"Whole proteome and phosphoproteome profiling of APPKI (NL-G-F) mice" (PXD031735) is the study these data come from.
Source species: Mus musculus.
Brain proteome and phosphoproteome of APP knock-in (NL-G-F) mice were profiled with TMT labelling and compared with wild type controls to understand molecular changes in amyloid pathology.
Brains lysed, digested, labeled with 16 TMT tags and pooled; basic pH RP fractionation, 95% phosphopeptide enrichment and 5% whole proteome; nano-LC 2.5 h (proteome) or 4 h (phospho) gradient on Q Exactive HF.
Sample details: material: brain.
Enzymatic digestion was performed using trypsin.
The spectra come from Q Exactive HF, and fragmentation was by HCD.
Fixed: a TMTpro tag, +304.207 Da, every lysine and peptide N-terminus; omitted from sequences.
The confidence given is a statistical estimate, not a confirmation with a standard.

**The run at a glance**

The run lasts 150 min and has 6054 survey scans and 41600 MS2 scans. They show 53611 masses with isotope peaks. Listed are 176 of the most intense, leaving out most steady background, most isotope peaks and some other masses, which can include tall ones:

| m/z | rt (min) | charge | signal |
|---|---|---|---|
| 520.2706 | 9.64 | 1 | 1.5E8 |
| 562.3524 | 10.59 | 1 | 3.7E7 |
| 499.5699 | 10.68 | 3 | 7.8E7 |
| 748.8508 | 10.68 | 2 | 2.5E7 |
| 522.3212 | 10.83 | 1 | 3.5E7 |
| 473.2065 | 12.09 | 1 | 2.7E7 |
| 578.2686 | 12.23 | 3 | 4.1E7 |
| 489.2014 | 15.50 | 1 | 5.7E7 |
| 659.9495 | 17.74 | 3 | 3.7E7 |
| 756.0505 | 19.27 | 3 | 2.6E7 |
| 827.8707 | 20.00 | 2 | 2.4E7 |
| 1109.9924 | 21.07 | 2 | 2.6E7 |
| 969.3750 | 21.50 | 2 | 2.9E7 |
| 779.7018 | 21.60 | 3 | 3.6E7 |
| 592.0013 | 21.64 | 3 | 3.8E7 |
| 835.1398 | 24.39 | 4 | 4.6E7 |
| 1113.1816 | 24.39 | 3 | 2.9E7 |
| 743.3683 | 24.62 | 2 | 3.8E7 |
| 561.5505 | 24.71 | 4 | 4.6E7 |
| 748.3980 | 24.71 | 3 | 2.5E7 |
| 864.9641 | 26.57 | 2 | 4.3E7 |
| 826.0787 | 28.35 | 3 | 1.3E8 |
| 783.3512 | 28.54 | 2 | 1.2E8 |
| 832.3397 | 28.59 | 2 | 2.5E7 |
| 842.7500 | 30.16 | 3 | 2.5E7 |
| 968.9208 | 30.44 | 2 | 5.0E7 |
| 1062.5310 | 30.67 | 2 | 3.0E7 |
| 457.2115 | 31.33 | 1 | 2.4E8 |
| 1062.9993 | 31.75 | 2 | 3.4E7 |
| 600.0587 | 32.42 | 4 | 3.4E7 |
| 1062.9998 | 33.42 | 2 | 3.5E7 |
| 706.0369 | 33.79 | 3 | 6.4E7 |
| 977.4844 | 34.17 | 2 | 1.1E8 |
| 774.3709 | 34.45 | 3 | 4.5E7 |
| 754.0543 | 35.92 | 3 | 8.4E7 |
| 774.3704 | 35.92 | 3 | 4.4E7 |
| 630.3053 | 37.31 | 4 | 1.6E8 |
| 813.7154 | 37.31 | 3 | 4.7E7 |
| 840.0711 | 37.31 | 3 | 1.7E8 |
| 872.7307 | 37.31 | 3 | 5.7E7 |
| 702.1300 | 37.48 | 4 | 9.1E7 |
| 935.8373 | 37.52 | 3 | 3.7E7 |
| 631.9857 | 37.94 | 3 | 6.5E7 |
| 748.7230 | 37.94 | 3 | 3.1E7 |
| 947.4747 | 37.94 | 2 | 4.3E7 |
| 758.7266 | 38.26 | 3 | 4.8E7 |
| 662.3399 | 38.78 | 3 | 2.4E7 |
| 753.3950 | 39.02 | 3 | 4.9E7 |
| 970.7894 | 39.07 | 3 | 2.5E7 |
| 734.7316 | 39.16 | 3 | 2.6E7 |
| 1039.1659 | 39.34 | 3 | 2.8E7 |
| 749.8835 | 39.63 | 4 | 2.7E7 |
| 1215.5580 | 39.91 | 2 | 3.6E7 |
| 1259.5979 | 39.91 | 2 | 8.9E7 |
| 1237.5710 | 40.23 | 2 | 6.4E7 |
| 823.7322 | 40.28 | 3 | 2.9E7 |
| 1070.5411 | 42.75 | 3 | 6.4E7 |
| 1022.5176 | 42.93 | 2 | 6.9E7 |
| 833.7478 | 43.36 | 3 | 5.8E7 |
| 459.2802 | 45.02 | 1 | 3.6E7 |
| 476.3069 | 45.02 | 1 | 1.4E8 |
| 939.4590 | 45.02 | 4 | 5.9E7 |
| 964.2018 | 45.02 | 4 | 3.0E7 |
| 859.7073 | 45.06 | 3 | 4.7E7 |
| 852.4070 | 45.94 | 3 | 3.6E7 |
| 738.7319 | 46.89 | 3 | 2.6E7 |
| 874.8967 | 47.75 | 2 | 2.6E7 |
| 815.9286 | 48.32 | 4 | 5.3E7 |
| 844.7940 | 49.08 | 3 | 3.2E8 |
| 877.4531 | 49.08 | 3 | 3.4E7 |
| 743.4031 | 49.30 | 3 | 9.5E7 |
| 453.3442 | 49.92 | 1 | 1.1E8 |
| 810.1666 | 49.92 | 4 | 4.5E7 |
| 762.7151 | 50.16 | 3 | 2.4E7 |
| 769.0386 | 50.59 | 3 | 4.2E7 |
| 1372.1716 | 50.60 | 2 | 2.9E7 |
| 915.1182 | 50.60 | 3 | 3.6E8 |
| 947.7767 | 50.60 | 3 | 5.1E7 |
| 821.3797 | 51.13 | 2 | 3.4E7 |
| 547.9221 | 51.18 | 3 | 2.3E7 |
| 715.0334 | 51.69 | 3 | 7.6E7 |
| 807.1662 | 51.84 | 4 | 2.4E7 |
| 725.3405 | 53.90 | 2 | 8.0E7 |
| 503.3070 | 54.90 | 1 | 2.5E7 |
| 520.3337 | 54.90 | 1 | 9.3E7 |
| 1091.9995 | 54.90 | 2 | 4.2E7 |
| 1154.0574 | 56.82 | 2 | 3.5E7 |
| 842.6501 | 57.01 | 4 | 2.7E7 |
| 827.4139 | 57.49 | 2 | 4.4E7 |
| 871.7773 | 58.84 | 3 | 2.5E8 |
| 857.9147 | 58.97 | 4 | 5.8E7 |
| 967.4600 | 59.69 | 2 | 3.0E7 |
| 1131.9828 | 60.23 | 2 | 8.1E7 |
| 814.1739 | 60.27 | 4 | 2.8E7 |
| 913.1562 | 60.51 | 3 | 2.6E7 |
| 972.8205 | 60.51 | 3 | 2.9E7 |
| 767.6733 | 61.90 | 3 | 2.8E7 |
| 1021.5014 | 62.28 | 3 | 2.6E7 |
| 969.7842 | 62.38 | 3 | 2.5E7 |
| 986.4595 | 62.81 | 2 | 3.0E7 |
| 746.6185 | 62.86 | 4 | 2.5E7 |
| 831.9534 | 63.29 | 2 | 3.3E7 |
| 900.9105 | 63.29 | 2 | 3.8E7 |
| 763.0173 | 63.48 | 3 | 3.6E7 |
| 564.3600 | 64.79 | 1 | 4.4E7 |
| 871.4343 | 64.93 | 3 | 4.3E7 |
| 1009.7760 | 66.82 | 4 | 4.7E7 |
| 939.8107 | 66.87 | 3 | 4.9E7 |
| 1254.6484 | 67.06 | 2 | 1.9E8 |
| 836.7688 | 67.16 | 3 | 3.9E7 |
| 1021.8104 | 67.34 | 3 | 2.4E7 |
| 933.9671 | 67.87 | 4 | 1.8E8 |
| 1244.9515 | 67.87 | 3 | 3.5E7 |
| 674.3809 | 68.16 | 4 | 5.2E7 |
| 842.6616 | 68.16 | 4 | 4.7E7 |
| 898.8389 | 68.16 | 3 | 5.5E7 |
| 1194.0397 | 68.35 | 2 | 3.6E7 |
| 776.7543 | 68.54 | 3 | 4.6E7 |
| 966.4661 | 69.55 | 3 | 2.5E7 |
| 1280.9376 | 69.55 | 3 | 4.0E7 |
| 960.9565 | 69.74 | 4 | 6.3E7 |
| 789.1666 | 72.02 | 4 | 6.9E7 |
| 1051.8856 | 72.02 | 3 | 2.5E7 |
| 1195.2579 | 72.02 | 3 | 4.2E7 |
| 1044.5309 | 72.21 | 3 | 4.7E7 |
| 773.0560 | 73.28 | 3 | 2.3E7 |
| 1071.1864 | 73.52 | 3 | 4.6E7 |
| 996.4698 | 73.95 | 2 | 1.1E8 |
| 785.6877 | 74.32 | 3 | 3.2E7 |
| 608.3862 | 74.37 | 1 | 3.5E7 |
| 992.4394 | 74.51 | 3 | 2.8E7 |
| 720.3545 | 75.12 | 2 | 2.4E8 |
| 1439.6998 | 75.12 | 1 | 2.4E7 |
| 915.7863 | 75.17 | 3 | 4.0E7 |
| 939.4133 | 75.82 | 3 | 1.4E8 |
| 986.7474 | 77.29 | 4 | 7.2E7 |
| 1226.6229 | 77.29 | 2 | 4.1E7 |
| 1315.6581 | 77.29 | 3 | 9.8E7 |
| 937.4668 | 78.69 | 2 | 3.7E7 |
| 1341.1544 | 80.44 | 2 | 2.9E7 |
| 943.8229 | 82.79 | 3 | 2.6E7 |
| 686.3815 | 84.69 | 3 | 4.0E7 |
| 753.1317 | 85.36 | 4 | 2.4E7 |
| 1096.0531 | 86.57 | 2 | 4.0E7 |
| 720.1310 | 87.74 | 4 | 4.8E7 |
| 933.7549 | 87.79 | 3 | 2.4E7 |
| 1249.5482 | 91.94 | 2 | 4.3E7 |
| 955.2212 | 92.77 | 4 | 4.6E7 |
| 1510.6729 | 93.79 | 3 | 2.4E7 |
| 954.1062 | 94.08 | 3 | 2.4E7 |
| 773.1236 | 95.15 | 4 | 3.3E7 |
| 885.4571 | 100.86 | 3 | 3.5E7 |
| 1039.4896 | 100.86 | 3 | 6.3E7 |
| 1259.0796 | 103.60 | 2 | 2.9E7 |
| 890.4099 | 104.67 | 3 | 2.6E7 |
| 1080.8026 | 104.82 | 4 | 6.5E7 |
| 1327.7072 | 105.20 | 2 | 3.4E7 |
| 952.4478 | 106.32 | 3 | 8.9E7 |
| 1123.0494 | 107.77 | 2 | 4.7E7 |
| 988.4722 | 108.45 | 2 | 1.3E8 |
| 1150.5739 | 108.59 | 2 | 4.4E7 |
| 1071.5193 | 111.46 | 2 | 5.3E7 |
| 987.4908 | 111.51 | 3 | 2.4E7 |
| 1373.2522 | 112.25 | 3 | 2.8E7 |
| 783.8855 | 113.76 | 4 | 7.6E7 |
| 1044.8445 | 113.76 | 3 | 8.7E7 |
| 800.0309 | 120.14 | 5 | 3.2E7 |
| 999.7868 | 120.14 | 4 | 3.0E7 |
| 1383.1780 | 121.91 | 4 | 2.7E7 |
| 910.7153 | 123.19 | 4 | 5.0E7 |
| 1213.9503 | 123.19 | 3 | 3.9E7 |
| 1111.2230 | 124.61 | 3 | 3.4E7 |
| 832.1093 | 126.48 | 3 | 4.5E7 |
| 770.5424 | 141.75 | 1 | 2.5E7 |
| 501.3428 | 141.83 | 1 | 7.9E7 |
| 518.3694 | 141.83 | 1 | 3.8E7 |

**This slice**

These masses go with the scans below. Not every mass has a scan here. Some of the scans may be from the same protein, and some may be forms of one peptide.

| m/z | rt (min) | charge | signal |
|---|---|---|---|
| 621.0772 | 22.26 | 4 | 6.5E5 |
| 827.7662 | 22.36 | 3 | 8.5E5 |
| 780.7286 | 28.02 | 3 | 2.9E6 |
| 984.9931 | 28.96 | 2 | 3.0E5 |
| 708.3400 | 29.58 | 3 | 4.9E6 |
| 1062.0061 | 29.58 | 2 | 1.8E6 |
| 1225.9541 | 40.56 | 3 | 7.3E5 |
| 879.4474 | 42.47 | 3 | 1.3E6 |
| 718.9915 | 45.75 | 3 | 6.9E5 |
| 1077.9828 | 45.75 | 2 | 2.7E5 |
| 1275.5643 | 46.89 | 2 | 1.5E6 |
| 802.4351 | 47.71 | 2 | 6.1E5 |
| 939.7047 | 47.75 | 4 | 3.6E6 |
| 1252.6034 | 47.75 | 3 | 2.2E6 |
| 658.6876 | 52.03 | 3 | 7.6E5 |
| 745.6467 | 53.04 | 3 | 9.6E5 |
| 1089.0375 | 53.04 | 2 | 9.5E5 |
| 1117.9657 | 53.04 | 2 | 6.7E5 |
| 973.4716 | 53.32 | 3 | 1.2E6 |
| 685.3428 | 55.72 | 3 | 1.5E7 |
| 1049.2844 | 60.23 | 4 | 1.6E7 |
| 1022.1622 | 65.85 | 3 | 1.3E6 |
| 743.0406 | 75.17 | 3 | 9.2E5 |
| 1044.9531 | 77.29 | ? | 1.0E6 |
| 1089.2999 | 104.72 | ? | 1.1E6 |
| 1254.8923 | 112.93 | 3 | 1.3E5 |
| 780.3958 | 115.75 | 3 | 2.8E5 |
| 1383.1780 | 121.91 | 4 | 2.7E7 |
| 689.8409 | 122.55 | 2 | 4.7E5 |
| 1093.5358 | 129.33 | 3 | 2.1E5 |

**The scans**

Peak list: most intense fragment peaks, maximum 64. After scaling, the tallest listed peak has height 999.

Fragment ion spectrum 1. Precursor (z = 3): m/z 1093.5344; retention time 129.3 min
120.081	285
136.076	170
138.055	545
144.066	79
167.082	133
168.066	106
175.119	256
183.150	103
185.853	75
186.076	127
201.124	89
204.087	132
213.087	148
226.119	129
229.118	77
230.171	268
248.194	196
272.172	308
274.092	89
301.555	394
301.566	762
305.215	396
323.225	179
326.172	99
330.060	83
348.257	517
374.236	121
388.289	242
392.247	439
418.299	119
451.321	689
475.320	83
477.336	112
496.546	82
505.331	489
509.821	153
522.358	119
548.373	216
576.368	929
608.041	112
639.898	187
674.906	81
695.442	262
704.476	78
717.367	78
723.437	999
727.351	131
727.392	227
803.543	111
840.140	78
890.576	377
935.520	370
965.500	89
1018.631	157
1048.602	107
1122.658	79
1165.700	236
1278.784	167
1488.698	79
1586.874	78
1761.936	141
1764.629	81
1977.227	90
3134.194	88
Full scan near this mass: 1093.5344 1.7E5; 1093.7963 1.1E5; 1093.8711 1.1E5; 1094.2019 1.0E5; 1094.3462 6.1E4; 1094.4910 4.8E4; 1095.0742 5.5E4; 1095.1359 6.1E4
Likeliest peptide: SLAFPDLS[Phospho]EGSS[Phospho]TEDLFQSVKPR [35%]; or SLAFPDLS[Phospho]EGSST[Phospho]EDLFQSVKPR [25%]; or SLAFPDLS[Phospho]EGS[Phospho]STEDLFQSVKPR [20%]; or SLAFPDLSEGS[Phospho]S[Phospho]TEDLFQSVKPR [10%]
Localization is not certain.
Source protein: WASH complex subunit 2 (Washc2, Q6PGL7)
Fragment assignments, assuming the first:
- y1, 175.12
- y2, 272.17
- y3, 704.48
- y4, 803.54
- y5, 890.58
- y6, 1018.63
- y6 2+, 509.82
- y7, 1165.70
- y8, 1278.78
- y8 2+, 639.90
- b1, 392.25
- b2, 505.33
- b3, 576.37
- b4, 723.44
- b6, 935.52
- b7, 1048.60
- b11, 1488.70
- a2, 477.34
- a3, 548.37
- a4, 695.44
- int. DL-CO, 201.12
- int. PD, 213.09
- int. DL, 229.12
- int. PDL, 326.17
- immonium F, 120.08
- intact tag, 305.22

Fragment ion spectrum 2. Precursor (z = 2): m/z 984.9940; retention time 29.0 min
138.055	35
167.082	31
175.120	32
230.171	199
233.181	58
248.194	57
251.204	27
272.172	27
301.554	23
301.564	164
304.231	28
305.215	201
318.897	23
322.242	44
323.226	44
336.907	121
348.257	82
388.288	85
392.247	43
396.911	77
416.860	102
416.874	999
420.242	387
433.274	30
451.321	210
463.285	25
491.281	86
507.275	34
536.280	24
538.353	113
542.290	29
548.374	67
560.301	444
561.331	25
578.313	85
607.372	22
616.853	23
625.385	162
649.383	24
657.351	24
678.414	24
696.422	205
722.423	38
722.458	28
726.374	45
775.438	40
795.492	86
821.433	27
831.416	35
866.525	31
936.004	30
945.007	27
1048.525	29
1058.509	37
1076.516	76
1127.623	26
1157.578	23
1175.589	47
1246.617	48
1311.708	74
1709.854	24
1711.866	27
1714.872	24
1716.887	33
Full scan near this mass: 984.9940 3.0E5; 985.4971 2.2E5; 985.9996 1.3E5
Likeliest peptide: DAS[Phospho]PSSSSAVASSK [95%]
Source protein: Periphilin-1 (Pphln1, Q8K2H1)
Fragment assignments:
- y1, 451.32
- y2, 538.35
- y3, 625.39
- y4, 696.42
- y5, 795.49
- y6, 866.53
- y9, 1127.62
- y11, 1311.71
- b1, 420.24
- b2, 491.28
- y3-H2O, 607.37
- y4-H2O, 678.41
- b3-H3PO4, 560.30
- b4-H3PO4, 657.35
- b6-H3PO4, 831.42
- b9-H3PO4, 1076.52
- b10-H3PO4, 1175.59
- b11-H3PO4, 1246.62
- a1, 392.25
- a2, 463.29
- precursor-H3PO4 2+, 936.00
- intact tag, 305.22

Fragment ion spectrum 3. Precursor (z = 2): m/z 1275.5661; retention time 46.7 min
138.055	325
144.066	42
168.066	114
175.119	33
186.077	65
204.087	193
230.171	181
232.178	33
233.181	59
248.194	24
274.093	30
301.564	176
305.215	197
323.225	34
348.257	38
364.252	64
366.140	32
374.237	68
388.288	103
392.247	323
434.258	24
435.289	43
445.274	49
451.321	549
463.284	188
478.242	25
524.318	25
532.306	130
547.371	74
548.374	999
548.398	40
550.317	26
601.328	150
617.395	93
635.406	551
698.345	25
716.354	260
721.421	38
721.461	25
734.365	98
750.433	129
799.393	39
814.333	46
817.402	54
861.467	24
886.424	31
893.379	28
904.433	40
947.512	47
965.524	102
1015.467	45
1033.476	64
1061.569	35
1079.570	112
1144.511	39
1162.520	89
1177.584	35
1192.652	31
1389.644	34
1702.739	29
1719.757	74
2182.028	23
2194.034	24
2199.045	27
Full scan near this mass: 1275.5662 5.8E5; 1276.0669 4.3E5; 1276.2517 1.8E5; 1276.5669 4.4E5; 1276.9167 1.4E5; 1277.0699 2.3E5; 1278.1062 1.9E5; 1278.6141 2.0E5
Likeliest peptide: SASS[Phospho]DTS[Phospho]EELNSQDSPK [35%]; or SASS[Phospho]DT[Phospho]SEELNSQDSPK [25%]; or SAS[Phospho]SDTS[Phospho]EELNSQDSPK [20%]; or SAS[Phospho]SDT[Phospho]SEELNSQDSPK [15%]
Localization is not certain.
Source protein: Na(+)/H(+) exchange regulatory cofactor NHE-RF1 (Nherf1, P70441)
Fragment assignments, assuming the first:
- y1, 451.32
- y2, 548.37
- y3, 635.41
- y4, 750.43
- y6, 965.52
- y7, 1079.57
- y8, 1192.65
- b1, 392.25
- b2, 463.28
- b3, 550.32
- y3-H2O, 617.40
- y5-NH3, 861.47
- y6-H2O, 947.51
- b2-H2O, 445.27
- b3-H2O, 532.31
- b5-H3PO4, 734.37
- b5-H2O, 814.33
- a1, 364.25
- a2, 435.29
- intact tag, 305.22

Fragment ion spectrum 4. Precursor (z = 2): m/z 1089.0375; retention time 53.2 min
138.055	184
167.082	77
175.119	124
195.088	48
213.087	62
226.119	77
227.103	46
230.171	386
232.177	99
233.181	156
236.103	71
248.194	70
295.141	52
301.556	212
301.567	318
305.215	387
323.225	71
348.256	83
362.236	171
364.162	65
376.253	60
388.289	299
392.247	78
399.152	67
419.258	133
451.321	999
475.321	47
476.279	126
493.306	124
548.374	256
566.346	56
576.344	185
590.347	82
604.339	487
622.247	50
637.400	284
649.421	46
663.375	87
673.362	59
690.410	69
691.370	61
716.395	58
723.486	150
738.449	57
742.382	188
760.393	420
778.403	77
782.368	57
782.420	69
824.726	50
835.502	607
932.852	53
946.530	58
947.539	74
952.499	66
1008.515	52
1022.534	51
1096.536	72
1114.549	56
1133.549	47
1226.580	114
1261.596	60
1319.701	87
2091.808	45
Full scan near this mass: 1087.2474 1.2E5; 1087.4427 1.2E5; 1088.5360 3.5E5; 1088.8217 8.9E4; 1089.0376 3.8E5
Likeliest peptide: GGGQSS[Phospho]PQEEPTWK at M+1 [98%]
Source protein: Pre-mRNA-splicing factor CWC22 homolog (Cwc22, Q8C5N3)
Fragment assignments:
- y1, 451.32
- y2, 637.40
- y3, 738.45
- y4, 835.50
- b1, 362.24
- b2, 419.26
- b3, 476.28
- b4, 604.34
- b5, 691.37
- y5-H2O, 946.53
- b5-H2O, 673.36
- b6-H3PO4, 760.39
- b9-H3PO4, 1114.55
- a4, 576.34
- a5, 663.38
- intact tag, 305.22
- y5-H2O 13C, 947.54

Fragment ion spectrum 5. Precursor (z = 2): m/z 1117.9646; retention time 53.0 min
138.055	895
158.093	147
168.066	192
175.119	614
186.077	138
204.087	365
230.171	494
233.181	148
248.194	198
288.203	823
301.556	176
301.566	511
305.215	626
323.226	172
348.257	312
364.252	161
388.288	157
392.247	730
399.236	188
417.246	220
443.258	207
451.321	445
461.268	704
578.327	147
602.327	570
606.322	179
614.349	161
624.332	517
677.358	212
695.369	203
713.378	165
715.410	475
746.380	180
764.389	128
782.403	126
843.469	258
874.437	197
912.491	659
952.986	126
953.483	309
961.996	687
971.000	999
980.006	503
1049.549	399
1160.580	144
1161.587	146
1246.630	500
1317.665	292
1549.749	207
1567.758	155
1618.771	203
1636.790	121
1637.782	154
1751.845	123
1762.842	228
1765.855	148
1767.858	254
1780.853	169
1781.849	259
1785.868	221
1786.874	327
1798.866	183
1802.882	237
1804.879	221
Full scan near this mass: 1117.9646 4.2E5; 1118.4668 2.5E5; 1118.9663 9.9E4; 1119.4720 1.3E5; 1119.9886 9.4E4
Likeliest peptide: SS[Phospho]YAS[Phospho]QHS[Phospho]QLGQELR [85%]
Source protein: Plakophilin-4 (Pkp4, Q68FH0)
Fragment assignments:
- y1, 175.12
- y2, 288.20
- y3, 417.25
- y5, 602.33
- y6, 715.41
- y7, 843.47
- b1, 392.25
- y1-NH3, 158.09
- y3-H2O, 399.24
- y8-H3PO4, 912.49
- y9-H3PO4, 1049.55
- b2-H3PO4, 461.27
- b3-H3PO4, 624.33
- b4-H3PO4, 695.37
- a1, 364.25
- intact tag, 305.22

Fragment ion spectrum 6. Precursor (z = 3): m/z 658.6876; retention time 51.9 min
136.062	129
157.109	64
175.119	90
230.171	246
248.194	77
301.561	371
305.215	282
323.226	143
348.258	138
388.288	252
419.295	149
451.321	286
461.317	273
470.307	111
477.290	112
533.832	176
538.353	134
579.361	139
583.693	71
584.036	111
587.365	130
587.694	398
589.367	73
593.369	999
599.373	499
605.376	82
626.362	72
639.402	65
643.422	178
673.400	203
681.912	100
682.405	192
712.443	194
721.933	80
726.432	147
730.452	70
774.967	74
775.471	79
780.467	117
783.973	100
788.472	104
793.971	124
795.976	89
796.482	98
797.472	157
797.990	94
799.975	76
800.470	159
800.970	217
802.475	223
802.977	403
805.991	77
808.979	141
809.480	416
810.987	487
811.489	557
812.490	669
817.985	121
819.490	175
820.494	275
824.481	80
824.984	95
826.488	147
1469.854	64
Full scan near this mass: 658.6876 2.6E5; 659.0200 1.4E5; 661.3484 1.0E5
Likeliest peptide: RLS[Phospho]S[Phospho]LRASTSK [85%]
Source protein: Small ribosomal subunit protein eS6 (Rps6, P62754)
Fragment assignments:
- y1, 451.32
- y2, 538.35
- y3, 639.40
- y4, 726.43
- y5, 797.47
- y6 2+, 477.29
- y7 2+, 533.83
- b1, 461.32
- b3-H3PO4, 643.42
- intact tag, 305.22

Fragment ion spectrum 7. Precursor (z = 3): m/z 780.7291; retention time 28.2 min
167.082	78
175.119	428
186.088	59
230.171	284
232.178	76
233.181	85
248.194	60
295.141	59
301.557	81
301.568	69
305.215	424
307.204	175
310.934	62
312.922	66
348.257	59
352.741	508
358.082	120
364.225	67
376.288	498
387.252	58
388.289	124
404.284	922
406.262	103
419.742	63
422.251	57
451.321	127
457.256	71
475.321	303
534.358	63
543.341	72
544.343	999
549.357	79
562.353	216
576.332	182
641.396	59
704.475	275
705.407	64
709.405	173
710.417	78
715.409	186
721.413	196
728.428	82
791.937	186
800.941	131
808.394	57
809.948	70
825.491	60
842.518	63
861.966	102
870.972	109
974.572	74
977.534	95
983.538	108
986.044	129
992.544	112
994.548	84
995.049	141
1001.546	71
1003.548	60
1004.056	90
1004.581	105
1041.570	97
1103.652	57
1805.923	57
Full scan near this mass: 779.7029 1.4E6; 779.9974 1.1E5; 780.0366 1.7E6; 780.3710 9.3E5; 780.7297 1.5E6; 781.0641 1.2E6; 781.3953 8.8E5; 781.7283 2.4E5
Likeliest peptide: VAS[Phospho]PSQGQVGSSS[Phospho]PKR [75%]; or VASPS[Phospho]QGQVGSSS[Phospho]PKR [5%]
Localization is not certain.
Source protein: Plakophilin-4 (Pkp4, Q68FH0)
Fragment assignments, assuming the first:
- y1, 175.12
- y3, 704.48
- y3 2+, 352.74
- b1, 404.28
- b2, 475.32
- y4-H3PO4 2+, 387.25
- y7-H3PO4, 1004.58
- y8-H3PO4, 1103.65
- y13-H3PO4 2+, 800.94
- b3-H3PO4, 544.34
- b4-H3PO4, 641.40
- b5-H3PO4, 728.43
- b5-H2O, 808.39
- b8-H3PO4, 1041.57
- a1, 376.29
- int. QG, 186.09
- intact tag, 305.22

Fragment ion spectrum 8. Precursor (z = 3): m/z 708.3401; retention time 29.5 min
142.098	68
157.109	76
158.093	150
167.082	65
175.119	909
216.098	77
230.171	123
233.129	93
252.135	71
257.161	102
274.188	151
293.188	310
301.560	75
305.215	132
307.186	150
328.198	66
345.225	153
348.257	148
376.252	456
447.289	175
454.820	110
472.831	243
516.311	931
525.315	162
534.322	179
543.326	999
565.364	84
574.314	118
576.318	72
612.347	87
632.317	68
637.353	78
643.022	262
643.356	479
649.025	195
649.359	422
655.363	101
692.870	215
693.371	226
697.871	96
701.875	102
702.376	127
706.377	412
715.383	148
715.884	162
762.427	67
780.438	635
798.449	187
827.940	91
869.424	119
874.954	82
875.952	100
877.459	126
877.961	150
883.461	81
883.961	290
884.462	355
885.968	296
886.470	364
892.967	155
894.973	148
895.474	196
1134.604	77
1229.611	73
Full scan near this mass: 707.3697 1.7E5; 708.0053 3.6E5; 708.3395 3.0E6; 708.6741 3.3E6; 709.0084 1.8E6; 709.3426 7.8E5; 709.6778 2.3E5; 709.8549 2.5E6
Likeliest peptide: AAS[Phospho]PYSQRPAS[Phospho]PTAVR [95%]
Source protein: Plakophilin-4 (Pkp4, Q68FH0)
Fragment assignments:
- y1, 175.12
- y2, 274.19
- y3, 345.23
- y5, 543.33
- b1, 376.25
- b2, 447.29
- y1-H2O, 157.11
- y1-NH3, 158.09
- y2-NH3, 257.16
- y3-NH3, 328.20
- y5-H2O, 525.32
- y6-H3PO4, 612.35
- y8-H3PO4, 780.44
- y11-H3PO4 2+, 576.32
- y13-H3PO4 2+, 706.38
- b3-H3PO4, 516.31
- b8-H3PO4 2+, 574.31
- a1, 348.26
- int. SQ, 216.10
- int. PYSQR, 632.32
- intact tag, 305.22

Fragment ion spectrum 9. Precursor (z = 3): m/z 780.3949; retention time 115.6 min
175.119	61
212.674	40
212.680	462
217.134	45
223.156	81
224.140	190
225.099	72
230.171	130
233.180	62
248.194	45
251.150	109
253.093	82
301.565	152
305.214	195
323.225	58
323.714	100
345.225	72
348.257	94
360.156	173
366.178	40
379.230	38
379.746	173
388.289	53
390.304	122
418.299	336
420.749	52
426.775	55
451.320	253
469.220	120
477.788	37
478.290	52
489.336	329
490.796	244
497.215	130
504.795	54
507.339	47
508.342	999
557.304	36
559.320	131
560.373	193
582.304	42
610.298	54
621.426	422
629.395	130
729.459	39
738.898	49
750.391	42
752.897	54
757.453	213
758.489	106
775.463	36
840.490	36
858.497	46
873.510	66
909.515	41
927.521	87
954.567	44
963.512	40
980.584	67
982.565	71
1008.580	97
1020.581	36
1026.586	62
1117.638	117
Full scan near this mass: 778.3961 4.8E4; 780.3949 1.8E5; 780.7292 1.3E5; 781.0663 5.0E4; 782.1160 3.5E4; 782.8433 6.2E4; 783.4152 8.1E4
Likeliest peptide: LAAS[Phospho]QTS[Phospho]VPFDHLGK [55%]; or LAASQT[Phospho]S[Phospho]VPFDHLGK [40%]
Localization is not certain.
Source protein: Casein kinase I isoform epsilon (Csnk1e, Q9JMK2)
Fragment assignments, assuming the first:
- y1, 451.32
- y2, 508.34
- y3, 621.43
- y4, 758.49
- y4 2+, 379.75
- y5, 873.51
- y6, 1020.58
- y7, 1117.64
- y7 2+, 559.32
- b1, 418.30
- b2, 489.34
- b3, 560.37
- b4-H3PO4, 629.40
- b5-H3PO4, 757.45
- b6-H3PO4, 858.50
- a1, 390.30
- int. HL-CO, 223.16
- int. DH-CO, 225.10
- int. HL, 251.15
- int. DH, 253.09
- int. PFD, 360.16
- int. DHL, 366.18
- int. PFDH, 497.22
- int. PFDHL, 610.30
- intact tag, 305.21

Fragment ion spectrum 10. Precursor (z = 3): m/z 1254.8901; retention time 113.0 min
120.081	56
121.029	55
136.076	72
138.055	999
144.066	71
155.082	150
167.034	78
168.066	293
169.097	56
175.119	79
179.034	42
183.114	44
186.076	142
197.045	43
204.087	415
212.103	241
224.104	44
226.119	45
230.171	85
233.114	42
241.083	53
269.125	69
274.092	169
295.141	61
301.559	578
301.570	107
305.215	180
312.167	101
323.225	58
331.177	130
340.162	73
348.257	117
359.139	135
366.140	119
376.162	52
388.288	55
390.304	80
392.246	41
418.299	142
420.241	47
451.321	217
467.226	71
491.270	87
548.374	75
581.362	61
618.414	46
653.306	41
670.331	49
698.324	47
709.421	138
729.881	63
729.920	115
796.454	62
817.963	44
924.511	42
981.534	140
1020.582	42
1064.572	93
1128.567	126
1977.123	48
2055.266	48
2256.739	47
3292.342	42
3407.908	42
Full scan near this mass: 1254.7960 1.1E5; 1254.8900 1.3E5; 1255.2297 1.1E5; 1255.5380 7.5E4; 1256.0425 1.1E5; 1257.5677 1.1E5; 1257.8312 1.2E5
Likeliest peptide: LYQSAGGM[Oxidation]PGGM[Oxidation]PGGFPGGGAPPSGGASS[Phospho]GPTIEEVD [20%]; or LYQSAGGM[Oxidation]PGGM[Oxidation]PGGFPGGGAPPSGGAS[Phospho]SGPTIEEVD [15%]; or LYQSAGGM[Oxidation]PGGM[Oxidation]PGGFPGGGAPPS[Phospho]GGASSGPTIEEVD [10%]; or LYQSAGGM[Oxidation]PGGM[Oxidation]PGGFPGGGAPPSGGASSGPT[Phospho]IEEVD [10%]
Localization is not certain.
Source protein: Heat shock cognate 71 kDa protein (Hspa8, P63017), if the peptide is right
Fragment assignments, assuming the first:
- y2, 233.11
- b1, 418.30
- b2, 581.36
- b3, 709.42
- b4, 796.45
- b6, 924.51
- b7, 981.53
- b8, 1128.57
- b8-CH4SO, 1064.57
- a1, 390.30
- immonium F, 120.08
- immonium Y, 136.08
- intact tag, 305.22

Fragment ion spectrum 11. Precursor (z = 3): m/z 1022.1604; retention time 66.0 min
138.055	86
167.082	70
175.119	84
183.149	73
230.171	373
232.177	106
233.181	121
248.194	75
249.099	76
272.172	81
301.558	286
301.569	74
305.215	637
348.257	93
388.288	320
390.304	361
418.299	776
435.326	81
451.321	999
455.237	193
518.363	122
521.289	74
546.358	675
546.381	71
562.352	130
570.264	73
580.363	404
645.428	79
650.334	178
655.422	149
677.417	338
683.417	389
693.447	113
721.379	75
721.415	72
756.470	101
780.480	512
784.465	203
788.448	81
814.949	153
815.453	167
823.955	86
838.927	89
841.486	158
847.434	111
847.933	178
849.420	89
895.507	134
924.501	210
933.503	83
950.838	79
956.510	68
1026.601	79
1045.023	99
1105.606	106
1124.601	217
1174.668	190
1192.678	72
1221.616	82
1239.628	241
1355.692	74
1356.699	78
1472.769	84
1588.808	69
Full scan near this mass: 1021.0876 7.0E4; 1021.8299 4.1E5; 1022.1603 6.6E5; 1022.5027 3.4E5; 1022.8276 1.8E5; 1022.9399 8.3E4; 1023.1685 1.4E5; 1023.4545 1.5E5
Likeliest peptide: LQHTGPADDGATRS[Phospho]PSIDS[Phospho]IQ[Deamidated]K at M+1 [85%]
Source protein: Plakophilin-4 (Pkp4, Q68FH0)
Fragment assignments:
- y1, 451.32
- y2, 580.36
- y3, 693.45
- b1, 418.30
- b2, 546.36
- b3, 683.42
- b4, 784.47
- b5, 841.49
- b8, 1124.60
- b9, 1239.63
- y2-H2O, 562.35
- y8-H3PO4, 1174.67
- b9-H2O, 1221.62
- b14-H3PO4 2+, 847.43
- a1, 390.30
- a2, 518.36
- a3, 655.42
- a4, 756.47
- intact tag, 305.22
- b14-H3PO4 2+ 13C, 847.93

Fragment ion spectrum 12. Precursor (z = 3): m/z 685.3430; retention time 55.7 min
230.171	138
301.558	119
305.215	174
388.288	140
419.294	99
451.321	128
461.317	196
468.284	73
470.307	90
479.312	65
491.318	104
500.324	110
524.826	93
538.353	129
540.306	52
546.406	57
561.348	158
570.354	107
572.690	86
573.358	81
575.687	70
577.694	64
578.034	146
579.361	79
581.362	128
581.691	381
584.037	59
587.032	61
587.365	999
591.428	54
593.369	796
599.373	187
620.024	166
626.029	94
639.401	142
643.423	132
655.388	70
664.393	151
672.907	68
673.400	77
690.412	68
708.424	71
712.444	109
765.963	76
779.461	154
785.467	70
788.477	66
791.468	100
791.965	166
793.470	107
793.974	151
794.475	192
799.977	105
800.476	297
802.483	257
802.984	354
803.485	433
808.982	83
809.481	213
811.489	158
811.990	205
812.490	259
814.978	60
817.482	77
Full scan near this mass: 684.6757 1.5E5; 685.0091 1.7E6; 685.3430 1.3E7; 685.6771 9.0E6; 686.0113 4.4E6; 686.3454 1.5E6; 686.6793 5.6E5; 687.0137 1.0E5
Compared with scan 6, this peptide measures about 79.97 Da heavier. Shared peaks include that scan's b1, y1, y2 and y3.
Likeliest peptide: RLS[Phospho]S[Phospho]LRAS[Phospho]TSK [80%]; or RLS[Phospho]S[Phospho]LRAST[Phospho]SK [5%]
Localization is not certain.
Source protein: Small ribosomal subunit protein eS6 (Rps6, P62754)
Fragment assignments, assuming the first:
- y1, 451.32
- y2, 538.35
- y3, 639.40
- b1, 461.32
- y4-H3PO4, 708.42
- y5-H3PO4, 779.46
- y6-H3PO4 2+, 468.28
- y7-H3PO4 2+, 524.83
- b3-H3PO4, 643.42
- b6-H3PO4 2+, 540.31
- a2, 546.41
- intact tag, 305.22

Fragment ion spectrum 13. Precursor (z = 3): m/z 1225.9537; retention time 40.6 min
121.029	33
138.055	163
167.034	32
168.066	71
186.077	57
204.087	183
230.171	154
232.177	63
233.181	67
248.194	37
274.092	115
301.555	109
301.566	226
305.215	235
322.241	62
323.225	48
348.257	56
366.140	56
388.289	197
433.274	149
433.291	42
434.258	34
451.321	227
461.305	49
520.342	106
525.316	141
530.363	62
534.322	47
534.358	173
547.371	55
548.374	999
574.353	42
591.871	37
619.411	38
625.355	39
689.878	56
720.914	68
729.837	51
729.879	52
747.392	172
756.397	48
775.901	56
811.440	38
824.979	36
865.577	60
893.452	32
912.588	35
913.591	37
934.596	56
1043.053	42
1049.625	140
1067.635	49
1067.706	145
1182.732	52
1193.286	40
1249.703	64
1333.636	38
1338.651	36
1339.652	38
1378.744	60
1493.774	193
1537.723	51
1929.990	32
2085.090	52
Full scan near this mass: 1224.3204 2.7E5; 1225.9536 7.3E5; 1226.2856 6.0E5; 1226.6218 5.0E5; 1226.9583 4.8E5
Likeliest peptide: QKS[Phospho]DAEEDGVTGSQDEEDSKPK [99%]
Source protein: Calnexin (Canx, P35564)
Fragment assignments:
- y1, 451.32
- y2, 548.37
- y4, 1067.71
- y4 2+, 534.36
- y5, 1182.73
- y5 2+, 591.87
- y7 2+, 720.91
- y14, 2085.09
- y14 2+, 1043.05
- b1, 433.27
- b2, 865.58
- b2 2+, 433.29
- y2-H2O, 530.36
- b3-H3PO4, 934.60
- b4-H3PO4, 1049.63
- b4-H3PO4 2+, 525.32
- b6-H3PO4, 1249.70
- b6-H3PO4 2+, 625.36
- b7-H3PO4, 1378.74
- b7-H3PO4 2+, 689.88
- b8-H3PO4, 1493.77
- b8-H3PO4 2+, 747.39
- b9-H3PO4 2+, 775.90
- precursor-H3PO4 3+, 1193.29
- int. SK, 520.34
- intact tag, 305.22

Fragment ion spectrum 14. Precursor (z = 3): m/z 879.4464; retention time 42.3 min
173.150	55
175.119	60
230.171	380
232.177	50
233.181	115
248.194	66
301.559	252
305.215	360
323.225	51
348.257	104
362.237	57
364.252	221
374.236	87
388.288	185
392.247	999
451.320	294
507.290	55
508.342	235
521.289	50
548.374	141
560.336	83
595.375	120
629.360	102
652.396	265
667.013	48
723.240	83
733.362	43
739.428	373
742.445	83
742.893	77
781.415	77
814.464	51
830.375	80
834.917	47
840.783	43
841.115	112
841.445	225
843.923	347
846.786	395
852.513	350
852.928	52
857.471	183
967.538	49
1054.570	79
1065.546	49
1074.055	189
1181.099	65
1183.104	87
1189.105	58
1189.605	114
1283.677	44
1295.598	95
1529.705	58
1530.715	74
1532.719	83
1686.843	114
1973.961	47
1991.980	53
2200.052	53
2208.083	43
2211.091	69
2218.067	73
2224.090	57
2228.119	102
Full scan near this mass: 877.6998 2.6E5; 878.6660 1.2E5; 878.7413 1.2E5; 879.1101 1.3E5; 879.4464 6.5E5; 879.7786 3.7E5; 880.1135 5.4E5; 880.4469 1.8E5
Likeliest peptide: SPAS[Phospho]IDRQNTQSDISGSGK [99%]
Source protein: Signal-induced proliferation-associated 1-like protein 1 (Sipa1l1, Q8C0T5)
Fragment assignments:
- y1, 451.32
- y2, 508.34
- y3, 595.38
- y4, 652.40
- y5, 739.43
- y6, 852.51
- y7, 967.54
- y8, 1054.57
- y10, 1283.68
- y13 2+, 841.45
- b1, 392.25
- b3, 560.34
- y18-H3PO4 2+, 1074.06
- b4-H3PO4, 629.36
- b5-H3PO4, 742.45
- b6-H3PO4, 857.47
- b7-H3PO4 2+, 507.29
- b11-H3PO4 2+, 742.89
- b13-H3PO4, 1686.84
- b13-H3PO4 2+, 843.92
- a1, 364.25
- precursor-H3PO4 3+, 846.79
- intact tag, 305.22

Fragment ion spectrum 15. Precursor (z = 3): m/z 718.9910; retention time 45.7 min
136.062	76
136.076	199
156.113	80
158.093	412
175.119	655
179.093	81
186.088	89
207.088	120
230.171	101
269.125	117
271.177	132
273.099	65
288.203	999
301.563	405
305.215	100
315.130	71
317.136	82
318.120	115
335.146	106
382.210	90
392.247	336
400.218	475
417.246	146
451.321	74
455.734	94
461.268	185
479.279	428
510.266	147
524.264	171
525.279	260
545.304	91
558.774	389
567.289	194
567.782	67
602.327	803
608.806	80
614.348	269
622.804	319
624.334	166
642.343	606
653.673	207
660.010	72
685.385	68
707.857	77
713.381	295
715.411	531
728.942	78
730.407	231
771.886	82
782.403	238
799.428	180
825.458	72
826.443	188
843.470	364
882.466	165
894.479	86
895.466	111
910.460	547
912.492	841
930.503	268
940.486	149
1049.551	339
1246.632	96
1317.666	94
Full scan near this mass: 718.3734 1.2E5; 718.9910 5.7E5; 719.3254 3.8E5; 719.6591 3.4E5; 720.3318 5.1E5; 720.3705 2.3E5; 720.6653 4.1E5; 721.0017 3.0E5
Against scan 5, the neutral mass is about 79.96 Da lighter. Recurring here: that scan's b1, y1, y2, y3, y5, y6 and y7.
Likeliest peptide: SSYAS[Phospho]QHS[Phospho]QLGQELR [99%]
Source protein: Plakophilin-4 (Pkp4, Q68FH0)
Fragment assignments:
- y1, 175.12
- y2, 288.20
- y3, 417.25
- y4, 545.30
- y5, 602.33
- y6, 715.41
- y7, 843.47
- b1, 392.25
- b2, 479.28
- b3, 642.34
- b4, 713.38
- y1-NH3, 158.09
- y2-NH3, 271.18
- y3-NH3, 400.22
- y7-H2O, 825.46
- y7-NH3, 826.44
- y8-H3PO4, 912.49
- y9-H3PO4, 1049.55
- y9-H3PO4 2+, 525.28
- b2-H2O, 461.27
- b3-H2O, 624.33
- b5-H3PO4, 782.40
- b6-H3PO4, 910.46
- b7-H3PO4 2+, 524.26
- a3, 614.35
- a4, 685.39
- int. GQ, 186.09
- int. GQE, 315.13
- immonium Y, 136.08
- intact tag, 305.22

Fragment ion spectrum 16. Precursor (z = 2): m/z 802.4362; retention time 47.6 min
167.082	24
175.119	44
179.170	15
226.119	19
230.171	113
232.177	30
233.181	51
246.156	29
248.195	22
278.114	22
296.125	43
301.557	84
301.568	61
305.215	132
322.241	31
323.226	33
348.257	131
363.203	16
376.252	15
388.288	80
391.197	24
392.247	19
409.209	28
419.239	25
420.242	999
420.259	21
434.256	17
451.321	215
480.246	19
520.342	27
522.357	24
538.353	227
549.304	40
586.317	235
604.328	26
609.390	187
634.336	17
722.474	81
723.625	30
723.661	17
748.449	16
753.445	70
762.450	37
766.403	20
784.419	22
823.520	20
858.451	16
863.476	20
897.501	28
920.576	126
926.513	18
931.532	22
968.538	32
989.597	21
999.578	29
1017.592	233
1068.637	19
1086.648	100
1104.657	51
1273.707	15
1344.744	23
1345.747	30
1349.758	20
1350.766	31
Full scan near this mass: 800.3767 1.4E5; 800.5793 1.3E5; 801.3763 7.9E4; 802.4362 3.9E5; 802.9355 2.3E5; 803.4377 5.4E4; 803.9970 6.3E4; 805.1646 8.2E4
Likeliest peptide: DPS[Phospho]PTLASK [99%]
Source protein: Signal-induced proliferation-associated 1-like protein 1 (Sipa1l1, Q8C0T5)
Fragment assignments:
- y1, 451.32
- y2, 538.35
- y3, 609.39
- y4, 722.47
- y5, 823.52
- y6, 920.58
- b1, 420.24
- y2-H2O, 520.34
- y7-H3PO4, 989.60
- y8-H3PO4, 1086.65
- b3-H3PO4, 586.32
- b5-H3PO4, 784.42
- b6-H3PO4, 897.50
- b7-H3PO4, 968.54
- a1, 392.25
- precursor-H3PO4 2+, 753.45
- intact tag, 305.22

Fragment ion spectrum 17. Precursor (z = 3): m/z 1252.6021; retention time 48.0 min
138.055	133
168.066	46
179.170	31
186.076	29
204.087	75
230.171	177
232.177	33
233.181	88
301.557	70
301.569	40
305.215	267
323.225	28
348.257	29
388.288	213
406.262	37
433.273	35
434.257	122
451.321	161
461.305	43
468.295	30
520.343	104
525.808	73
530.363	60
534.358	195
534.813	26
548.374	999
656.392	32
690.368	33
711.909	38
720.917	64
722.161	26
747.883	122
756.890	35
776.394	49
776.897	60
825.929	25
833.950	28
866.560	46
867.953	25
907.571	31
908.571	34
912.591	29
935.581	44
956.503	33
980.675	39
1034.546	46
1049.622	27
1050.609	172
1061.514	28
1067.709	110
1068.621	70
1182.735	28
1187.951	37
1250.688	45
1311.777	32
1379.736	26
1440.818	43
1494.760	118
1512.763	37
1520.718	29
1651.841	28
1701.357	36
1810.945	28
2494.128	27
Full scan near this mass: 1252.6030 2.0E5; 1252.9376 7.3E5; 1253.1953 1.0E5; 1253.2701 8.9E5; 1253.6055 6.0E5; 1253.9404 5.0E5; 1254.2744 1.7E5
Compared with scan 13, the neutral mass is about 79.95 Da heavier. Shared peaks include scan 13's b1, y1, y2, y4, y4 2+, y5 and y7 2+.
Likeliest peptide: QKSDAEEDGVT[Phospho]GS[Phospho]QDEEDSKPK [90%]
Source protein: Calnexin (Canx, P35564)
Fragment assignments:
- y1, 451.32
- y2, 548.37
- y3, 980.68
- y4, 1067.71
- y4 2+, 534.36
- y5, 1182.74
- y6, 1311.78
- y6 2+, 656.39
- y7, 1440.82
- y7 2+, 720.92
- b1, 433.27
- y2-H2O, 530.36
- y7-H2O 2+, 711.91
- y9-NH3 2+, 833.95
- b3-NH3, 935.58
- b3-NH3 2+, 468.30
- b4-H2O, 1049.62
- b4-NH3, 1050.61
- b4-NH3 2+, 525.81
- b6-NH3, 1250.69
- b7-NH3, 1379.74
- b7-NH3 2+, 690.37
- b8-NH3, 1494.76
- b8-NH3 2+, 747.88
- b9-NH3 2+, 776.39
- b10-NH3 2+, 825.93
- int. KS, 520.34
- intact tag, 305.22
- b9-NH3 2+ 13C, 776.90

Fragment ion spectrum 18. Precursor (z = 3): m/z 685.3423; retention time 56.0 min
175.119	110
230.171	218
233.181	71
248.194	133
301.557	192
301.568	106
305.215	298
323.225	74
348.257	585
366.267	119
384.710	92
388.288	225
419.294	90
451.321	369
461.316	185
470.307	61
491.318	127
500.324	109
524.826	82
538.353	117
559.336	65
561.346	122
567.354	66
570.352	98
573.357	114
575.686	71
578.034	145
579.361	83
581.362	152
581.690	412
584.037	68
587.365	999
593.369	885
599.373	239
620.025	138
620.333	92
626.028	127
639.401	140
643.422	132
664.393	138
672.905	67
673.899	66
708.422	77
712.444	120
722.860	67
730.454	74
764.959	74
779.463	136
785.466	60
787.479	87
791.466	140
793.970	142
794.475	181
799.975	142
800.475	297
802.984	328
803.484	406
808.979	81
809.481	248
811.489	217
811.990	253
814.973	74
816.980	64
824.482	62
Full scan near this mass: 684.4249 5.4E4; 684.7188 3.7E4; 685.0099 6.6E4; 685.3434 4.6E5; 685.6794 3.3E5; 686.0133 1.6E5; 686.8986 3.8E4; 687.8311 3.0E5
Relative to scan 6, the neutral mass is about 79.96 Da heavier. Shared peaks include that scan's b1, y1, y2 and y3.
Likeliest peptide: RLS[Phospho]S[Phospho]LRAS[Phospho]TSK [65%]
Source protein: Small ribosomal subunit protein eS6 (Rps6, P62754), if the peptide is right
Fragment assignments:
- y1, 451.32
- y2, 538.35
- y3, 639.40
- b1, 461.32
- y4-H3PO4, 708.42
- y5-H3PO4, 779.46
- y7-H3PO4 2+, 524.83
- b3-H3PO4, 643.42
- intact tag, 305.22

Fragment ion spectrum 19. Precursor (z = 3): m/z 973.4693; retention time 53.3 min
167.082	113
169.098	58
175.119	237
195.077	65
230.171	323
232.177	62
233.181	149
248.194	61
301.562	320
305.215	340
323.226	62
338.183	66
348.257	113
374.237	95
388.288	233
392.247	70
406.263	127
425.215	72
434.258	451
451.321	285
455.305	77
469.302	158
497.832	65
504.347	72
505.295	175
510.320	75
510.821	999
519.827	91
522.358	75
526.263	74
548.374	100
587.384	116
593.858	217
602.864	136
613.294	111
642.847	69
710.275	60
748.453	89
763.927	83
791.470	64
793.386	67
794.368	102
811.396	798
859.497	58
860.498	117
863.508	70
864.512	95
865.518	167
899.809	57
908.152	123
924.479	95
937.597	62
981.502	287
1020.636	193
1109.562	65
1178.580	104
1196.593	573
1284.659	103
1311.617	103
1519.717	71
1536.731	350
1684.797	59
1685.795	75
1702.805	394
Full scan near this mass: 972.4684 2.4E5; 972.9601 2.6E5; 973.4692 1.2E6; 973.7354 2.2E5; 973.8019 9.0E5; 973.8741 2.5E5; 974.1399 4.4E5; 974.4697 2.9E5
Likeliest peptide: EAKT[Phospho]PS[Phospho]PQDSQGLPTSTSYR [99%]
Source protein: Protein Shroom1 (Shroom1, Q5SX79)
Fragment assignments:
- y1, 175.12
- y2, 338.18
- y3, 425.22
- y4, 526.26
- y5, 613.29
- y7, 811.40
- y8, 924.48
- y9, 981.50
- y10, 1109.56
- y11, 1196.59
- y12, 1311.62
- y14, 1536.73
- b1, 434.26
- b2, 505.30
- b3, 937.60
- b3 2+, 469.30
- y7-H2O, 793.39
- y7-NH3, 794.37
- y11-H2O, 1178.58
- y14-NH3, 1519.72
- y16-H3PO4, 1702.81
- b4-H3PO4, 1020.64
- b4-H3PO4 2+, 510.82
- b6-H3PO4 2+, 642.85
- a1, 406.26
- int. AK, 504.35
- intact tag, 305.22

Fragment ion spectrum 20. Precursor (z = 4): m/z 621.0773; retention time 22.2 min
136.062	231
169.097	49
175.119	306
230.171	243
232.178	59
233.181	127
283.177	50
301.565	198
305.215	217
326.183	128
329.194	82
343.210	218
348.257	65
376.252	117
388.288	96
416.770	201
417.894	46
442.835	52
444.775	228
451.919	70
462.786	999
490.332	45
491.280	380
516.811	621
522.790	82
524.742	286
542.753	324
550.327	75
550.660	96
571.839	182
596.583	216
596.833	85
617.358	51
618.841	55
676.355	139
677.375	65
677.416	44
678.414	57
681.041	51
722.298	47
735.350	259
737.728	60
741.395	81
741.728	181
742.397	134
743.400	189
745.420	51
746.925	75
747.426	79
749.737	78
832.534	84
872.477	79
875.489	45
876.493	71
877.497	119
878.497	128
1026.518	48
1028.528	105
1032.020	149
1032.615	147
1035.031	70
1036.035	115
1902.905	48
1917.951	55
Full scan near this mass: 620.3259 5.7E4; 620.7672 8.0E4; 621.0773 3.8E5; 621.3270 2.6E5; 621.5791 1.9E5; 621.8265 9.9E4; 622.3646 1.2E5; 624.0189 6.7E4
Likeliest peptide: ADEDKS[Phospho]DAEGKPAR [99%]
Source protein: Transcription elongation factor A protein-like 5 (Tceal5, Q8CCT4)
Fragment assignments:
- y1, 175.12
- y3, 343.21
- y5, 832.53
- y5 2+, 416.77
- y7, 1032.62
- y7 2+, 516.81
- b1, 376.25
- b2, 491.28
- b4, 735.35
- y3-NH3, 326.18
- b6-H3PO4 2+, 618.84
- b7-H3PO4 2+, 676.36
- a1, 348.26
- precursor-H3PO4 4+, 596.58
- intact tag, 305.22
- precursor-H3PO4 4+ 13C, 596.83

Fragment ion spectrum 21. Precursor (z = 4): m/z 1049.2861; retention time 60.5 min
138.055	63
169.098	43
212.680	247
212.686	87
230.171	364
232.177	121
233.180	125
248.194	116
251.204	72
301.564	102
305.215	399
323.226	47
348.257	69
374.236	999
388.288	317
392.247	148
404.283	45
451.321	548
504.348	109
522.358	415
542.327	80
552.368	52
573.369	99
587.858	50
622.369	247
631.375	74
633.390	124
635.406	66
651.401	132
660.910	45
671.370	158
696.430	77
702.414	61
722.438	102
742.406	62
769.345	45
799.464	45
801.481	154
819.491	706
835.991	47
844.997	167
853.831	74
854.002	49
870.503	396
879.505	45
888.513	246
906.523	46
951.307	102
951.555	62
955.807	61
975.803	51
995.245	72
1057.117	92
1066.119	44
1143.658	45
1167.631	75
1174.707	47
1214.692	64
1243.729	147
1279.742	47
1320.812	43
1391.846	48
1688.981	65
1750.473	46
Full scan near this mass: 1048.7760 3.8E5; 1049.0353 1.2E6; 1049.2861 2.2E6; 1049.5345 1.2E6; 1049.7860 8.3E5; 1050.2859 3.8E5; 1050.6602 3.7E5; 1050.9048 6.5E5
Likeliest peptide: none found

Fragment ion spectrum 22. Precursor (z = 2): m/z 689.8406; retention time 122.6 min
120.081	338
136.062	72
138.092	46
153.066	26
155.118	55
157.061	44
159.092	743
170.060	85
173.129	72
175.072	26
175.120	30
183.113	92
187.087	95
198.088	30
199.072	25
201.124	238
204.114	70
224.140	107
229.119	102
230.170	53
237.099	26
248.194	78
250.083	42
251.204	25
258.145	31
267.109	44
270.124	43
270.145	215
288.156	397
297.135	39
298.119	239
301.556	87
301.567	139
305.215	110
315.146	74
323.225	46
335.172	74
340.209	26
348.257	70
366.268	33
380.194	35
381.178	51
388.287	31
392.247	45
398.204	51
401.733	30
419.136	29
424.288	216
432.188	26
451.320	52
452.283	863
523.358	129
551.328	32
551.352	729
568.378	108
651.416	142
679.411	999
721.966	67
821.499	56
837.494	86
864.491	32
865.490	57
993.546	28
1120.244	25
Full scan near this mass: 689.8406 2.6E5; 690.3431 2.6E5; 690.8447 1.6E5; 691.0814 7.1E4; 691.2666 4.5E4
Likeliest peptide: FVQWQSS[Phospho]I [75%]; or FVQWQS[Phospho]SI [20%]
Localization is not certain.
Source protein: Protein tweety homolog 1 (Ttyh1, Q9D3A9)
Fragment assignments, assuming the first:
- b1, 452.28
- b2, 551.35
- b3, 679.41
- b4, 865.49
- b5, 993.55
- y2-H3PO4, 201.12
- y3-H3PO4, 288.16
- a1, 424.29
- a2, 523.36
- a3, 651.42
- a4, 837.49
- int. QW, 315.15
- immonium F, 120.08
- immonium W, 159.09
- intact tag, 305.22

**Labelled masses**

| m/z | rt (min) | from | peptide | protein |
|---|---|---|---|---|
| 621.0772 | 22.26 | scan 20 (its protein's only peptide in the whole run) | ADEDKS[Phospho]DAEGKPAR | Tceal5 (rests on one peptide) |
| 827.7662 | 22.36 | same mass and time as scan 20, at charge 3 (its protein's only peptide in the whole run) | ADEDKS[Phospho]DAEGKPAR | Tceal5 (rests on one peptide) |
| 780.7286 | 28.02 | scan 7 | VAS[Phospho]PSQGQVGSSS[Phospho]PKR (site uncertain) | Pkp4 |
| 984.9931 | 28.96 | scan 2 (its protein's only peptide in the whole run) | DAS[Phospho]PSSSSAVASSK | Pphln1 (rests on one peptide) |
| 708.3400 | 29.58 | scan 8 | AAS[Phospho]PYSQRPAS[Phospho]PTAVR | Pkp4 |
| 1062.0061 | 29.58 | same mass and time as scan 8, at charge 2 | AAS[Phospho]PYSQRPAS[Phospho]PTAVR | Pkp4 |
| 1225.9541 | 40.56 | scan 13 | QKS[Phospho]DAEEDGVTGSQDEEDSKPK | Canx |
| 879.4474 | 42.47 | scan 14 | SPAS[Phospho]IDRQNTQSDISGSGK | Sipa1l1 |
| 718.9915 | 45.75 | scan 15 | SSYAS[Phospho]QHS[Phospho]QLGQELR | Pkp4 |
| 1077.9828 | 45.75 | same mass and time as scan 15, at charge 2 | SSYAS[Phospho]QHS[Phospho]QLGQELR | Pkp4 |
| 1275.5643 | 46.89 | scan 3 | SASS[Phospho]DTS[Phospho]EELNSQDSPK (site uncertain) | Nherf1 |
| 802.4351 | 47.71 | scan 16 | DPS[Phospho]PTLASK | Sipa1l1 |
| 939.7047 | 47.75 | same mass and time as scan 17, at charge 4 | QKSDAEEDGVT[Phospho]GS[Phospho]QDEEDSKPK | Canx |
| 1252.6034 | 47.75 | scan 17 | QKSDAEEDGVT[Phospho]GS[Phospho]QDEEDSKPK | Canx |
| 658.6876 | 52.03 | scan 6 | RLS[Phospho]S[Phospho]LRASTSK | Rps6 |
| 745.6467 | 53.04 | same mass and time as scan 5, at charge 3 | SS[Phospho]YAS[Phospho]QHS[Phospho]QLGQELR | Pkp4 |
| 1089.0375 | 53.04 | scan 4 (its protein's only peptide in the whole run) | GGGQSS[Phospho]PQEEPTWK at M+1 | Cwc22 (rests on one peptide) |
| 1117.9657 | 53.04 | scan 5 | SS[Phospho]YAS[Phospho]QHS[Phospho]QLGQELR | Pkp4 |
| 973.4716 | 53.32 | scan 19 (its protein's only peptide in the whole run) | EAKT[Phospho]PS[Phospho]PQDSQGLPTSTSYR | Shroom1 (rests on one peptide) |
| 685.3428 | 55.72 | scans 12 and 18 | RLS[Phospho]S[Phospho]LRAS[Phospho]TSK (site uncertain) | Rps6 |
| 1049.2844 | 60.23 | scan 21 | not assigned | - |
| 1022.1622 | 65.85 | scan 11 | LQHTGPADDGATRS[Phospho]PSIDS[Phospho]IQ[Deamidated]K at M+1 | Pkp4 |
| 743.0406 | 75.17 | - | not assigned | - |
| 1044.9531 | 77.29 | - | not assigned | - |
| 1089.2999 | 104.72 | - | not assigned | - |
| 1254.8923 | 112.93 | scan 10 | LYQSAGGM[Oxidation]PGGM[Oxidation]PGGFPGGGAPPSGGASS[Phospho]GPTIEEVD (only a guess) | Hspa8, if the peptide is right |
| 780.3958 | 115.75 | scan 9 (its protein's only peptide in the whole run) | LAAS[Phospho]QTS[Phospho]VPFDHLGK (site uncertain) | Csnk1e (rests on one peptide) |
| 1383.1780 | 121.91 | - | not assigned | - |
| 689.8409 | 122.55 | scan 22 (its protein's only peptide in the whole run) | FVQWQSS[Phospho]I (site uncertain) | Ttyh1 (rests on one peptide) |
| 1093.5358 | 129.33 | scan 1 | SLAFPDLS[Phospho]EGSS[Phospho]TEDLFQSVKPR (site uncertain) | Washc2 |

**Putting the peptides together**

- Scans 5, 7, 8, 11 and 15: 4 peptides of Plakophilin-4 (Pkp4, Q68FH0). These scans cover residues 270-285, 324-339, 387-401 and 496-517 of its 1190 residues.
- Scans 14 and 16: 2 peptides of Signal-induced proliferation-associated 1-like protein 1 (Sipa1l1, Q8C0T5). These scans cover residues 1181-1199 and 1710-1718 of its 1782 residues.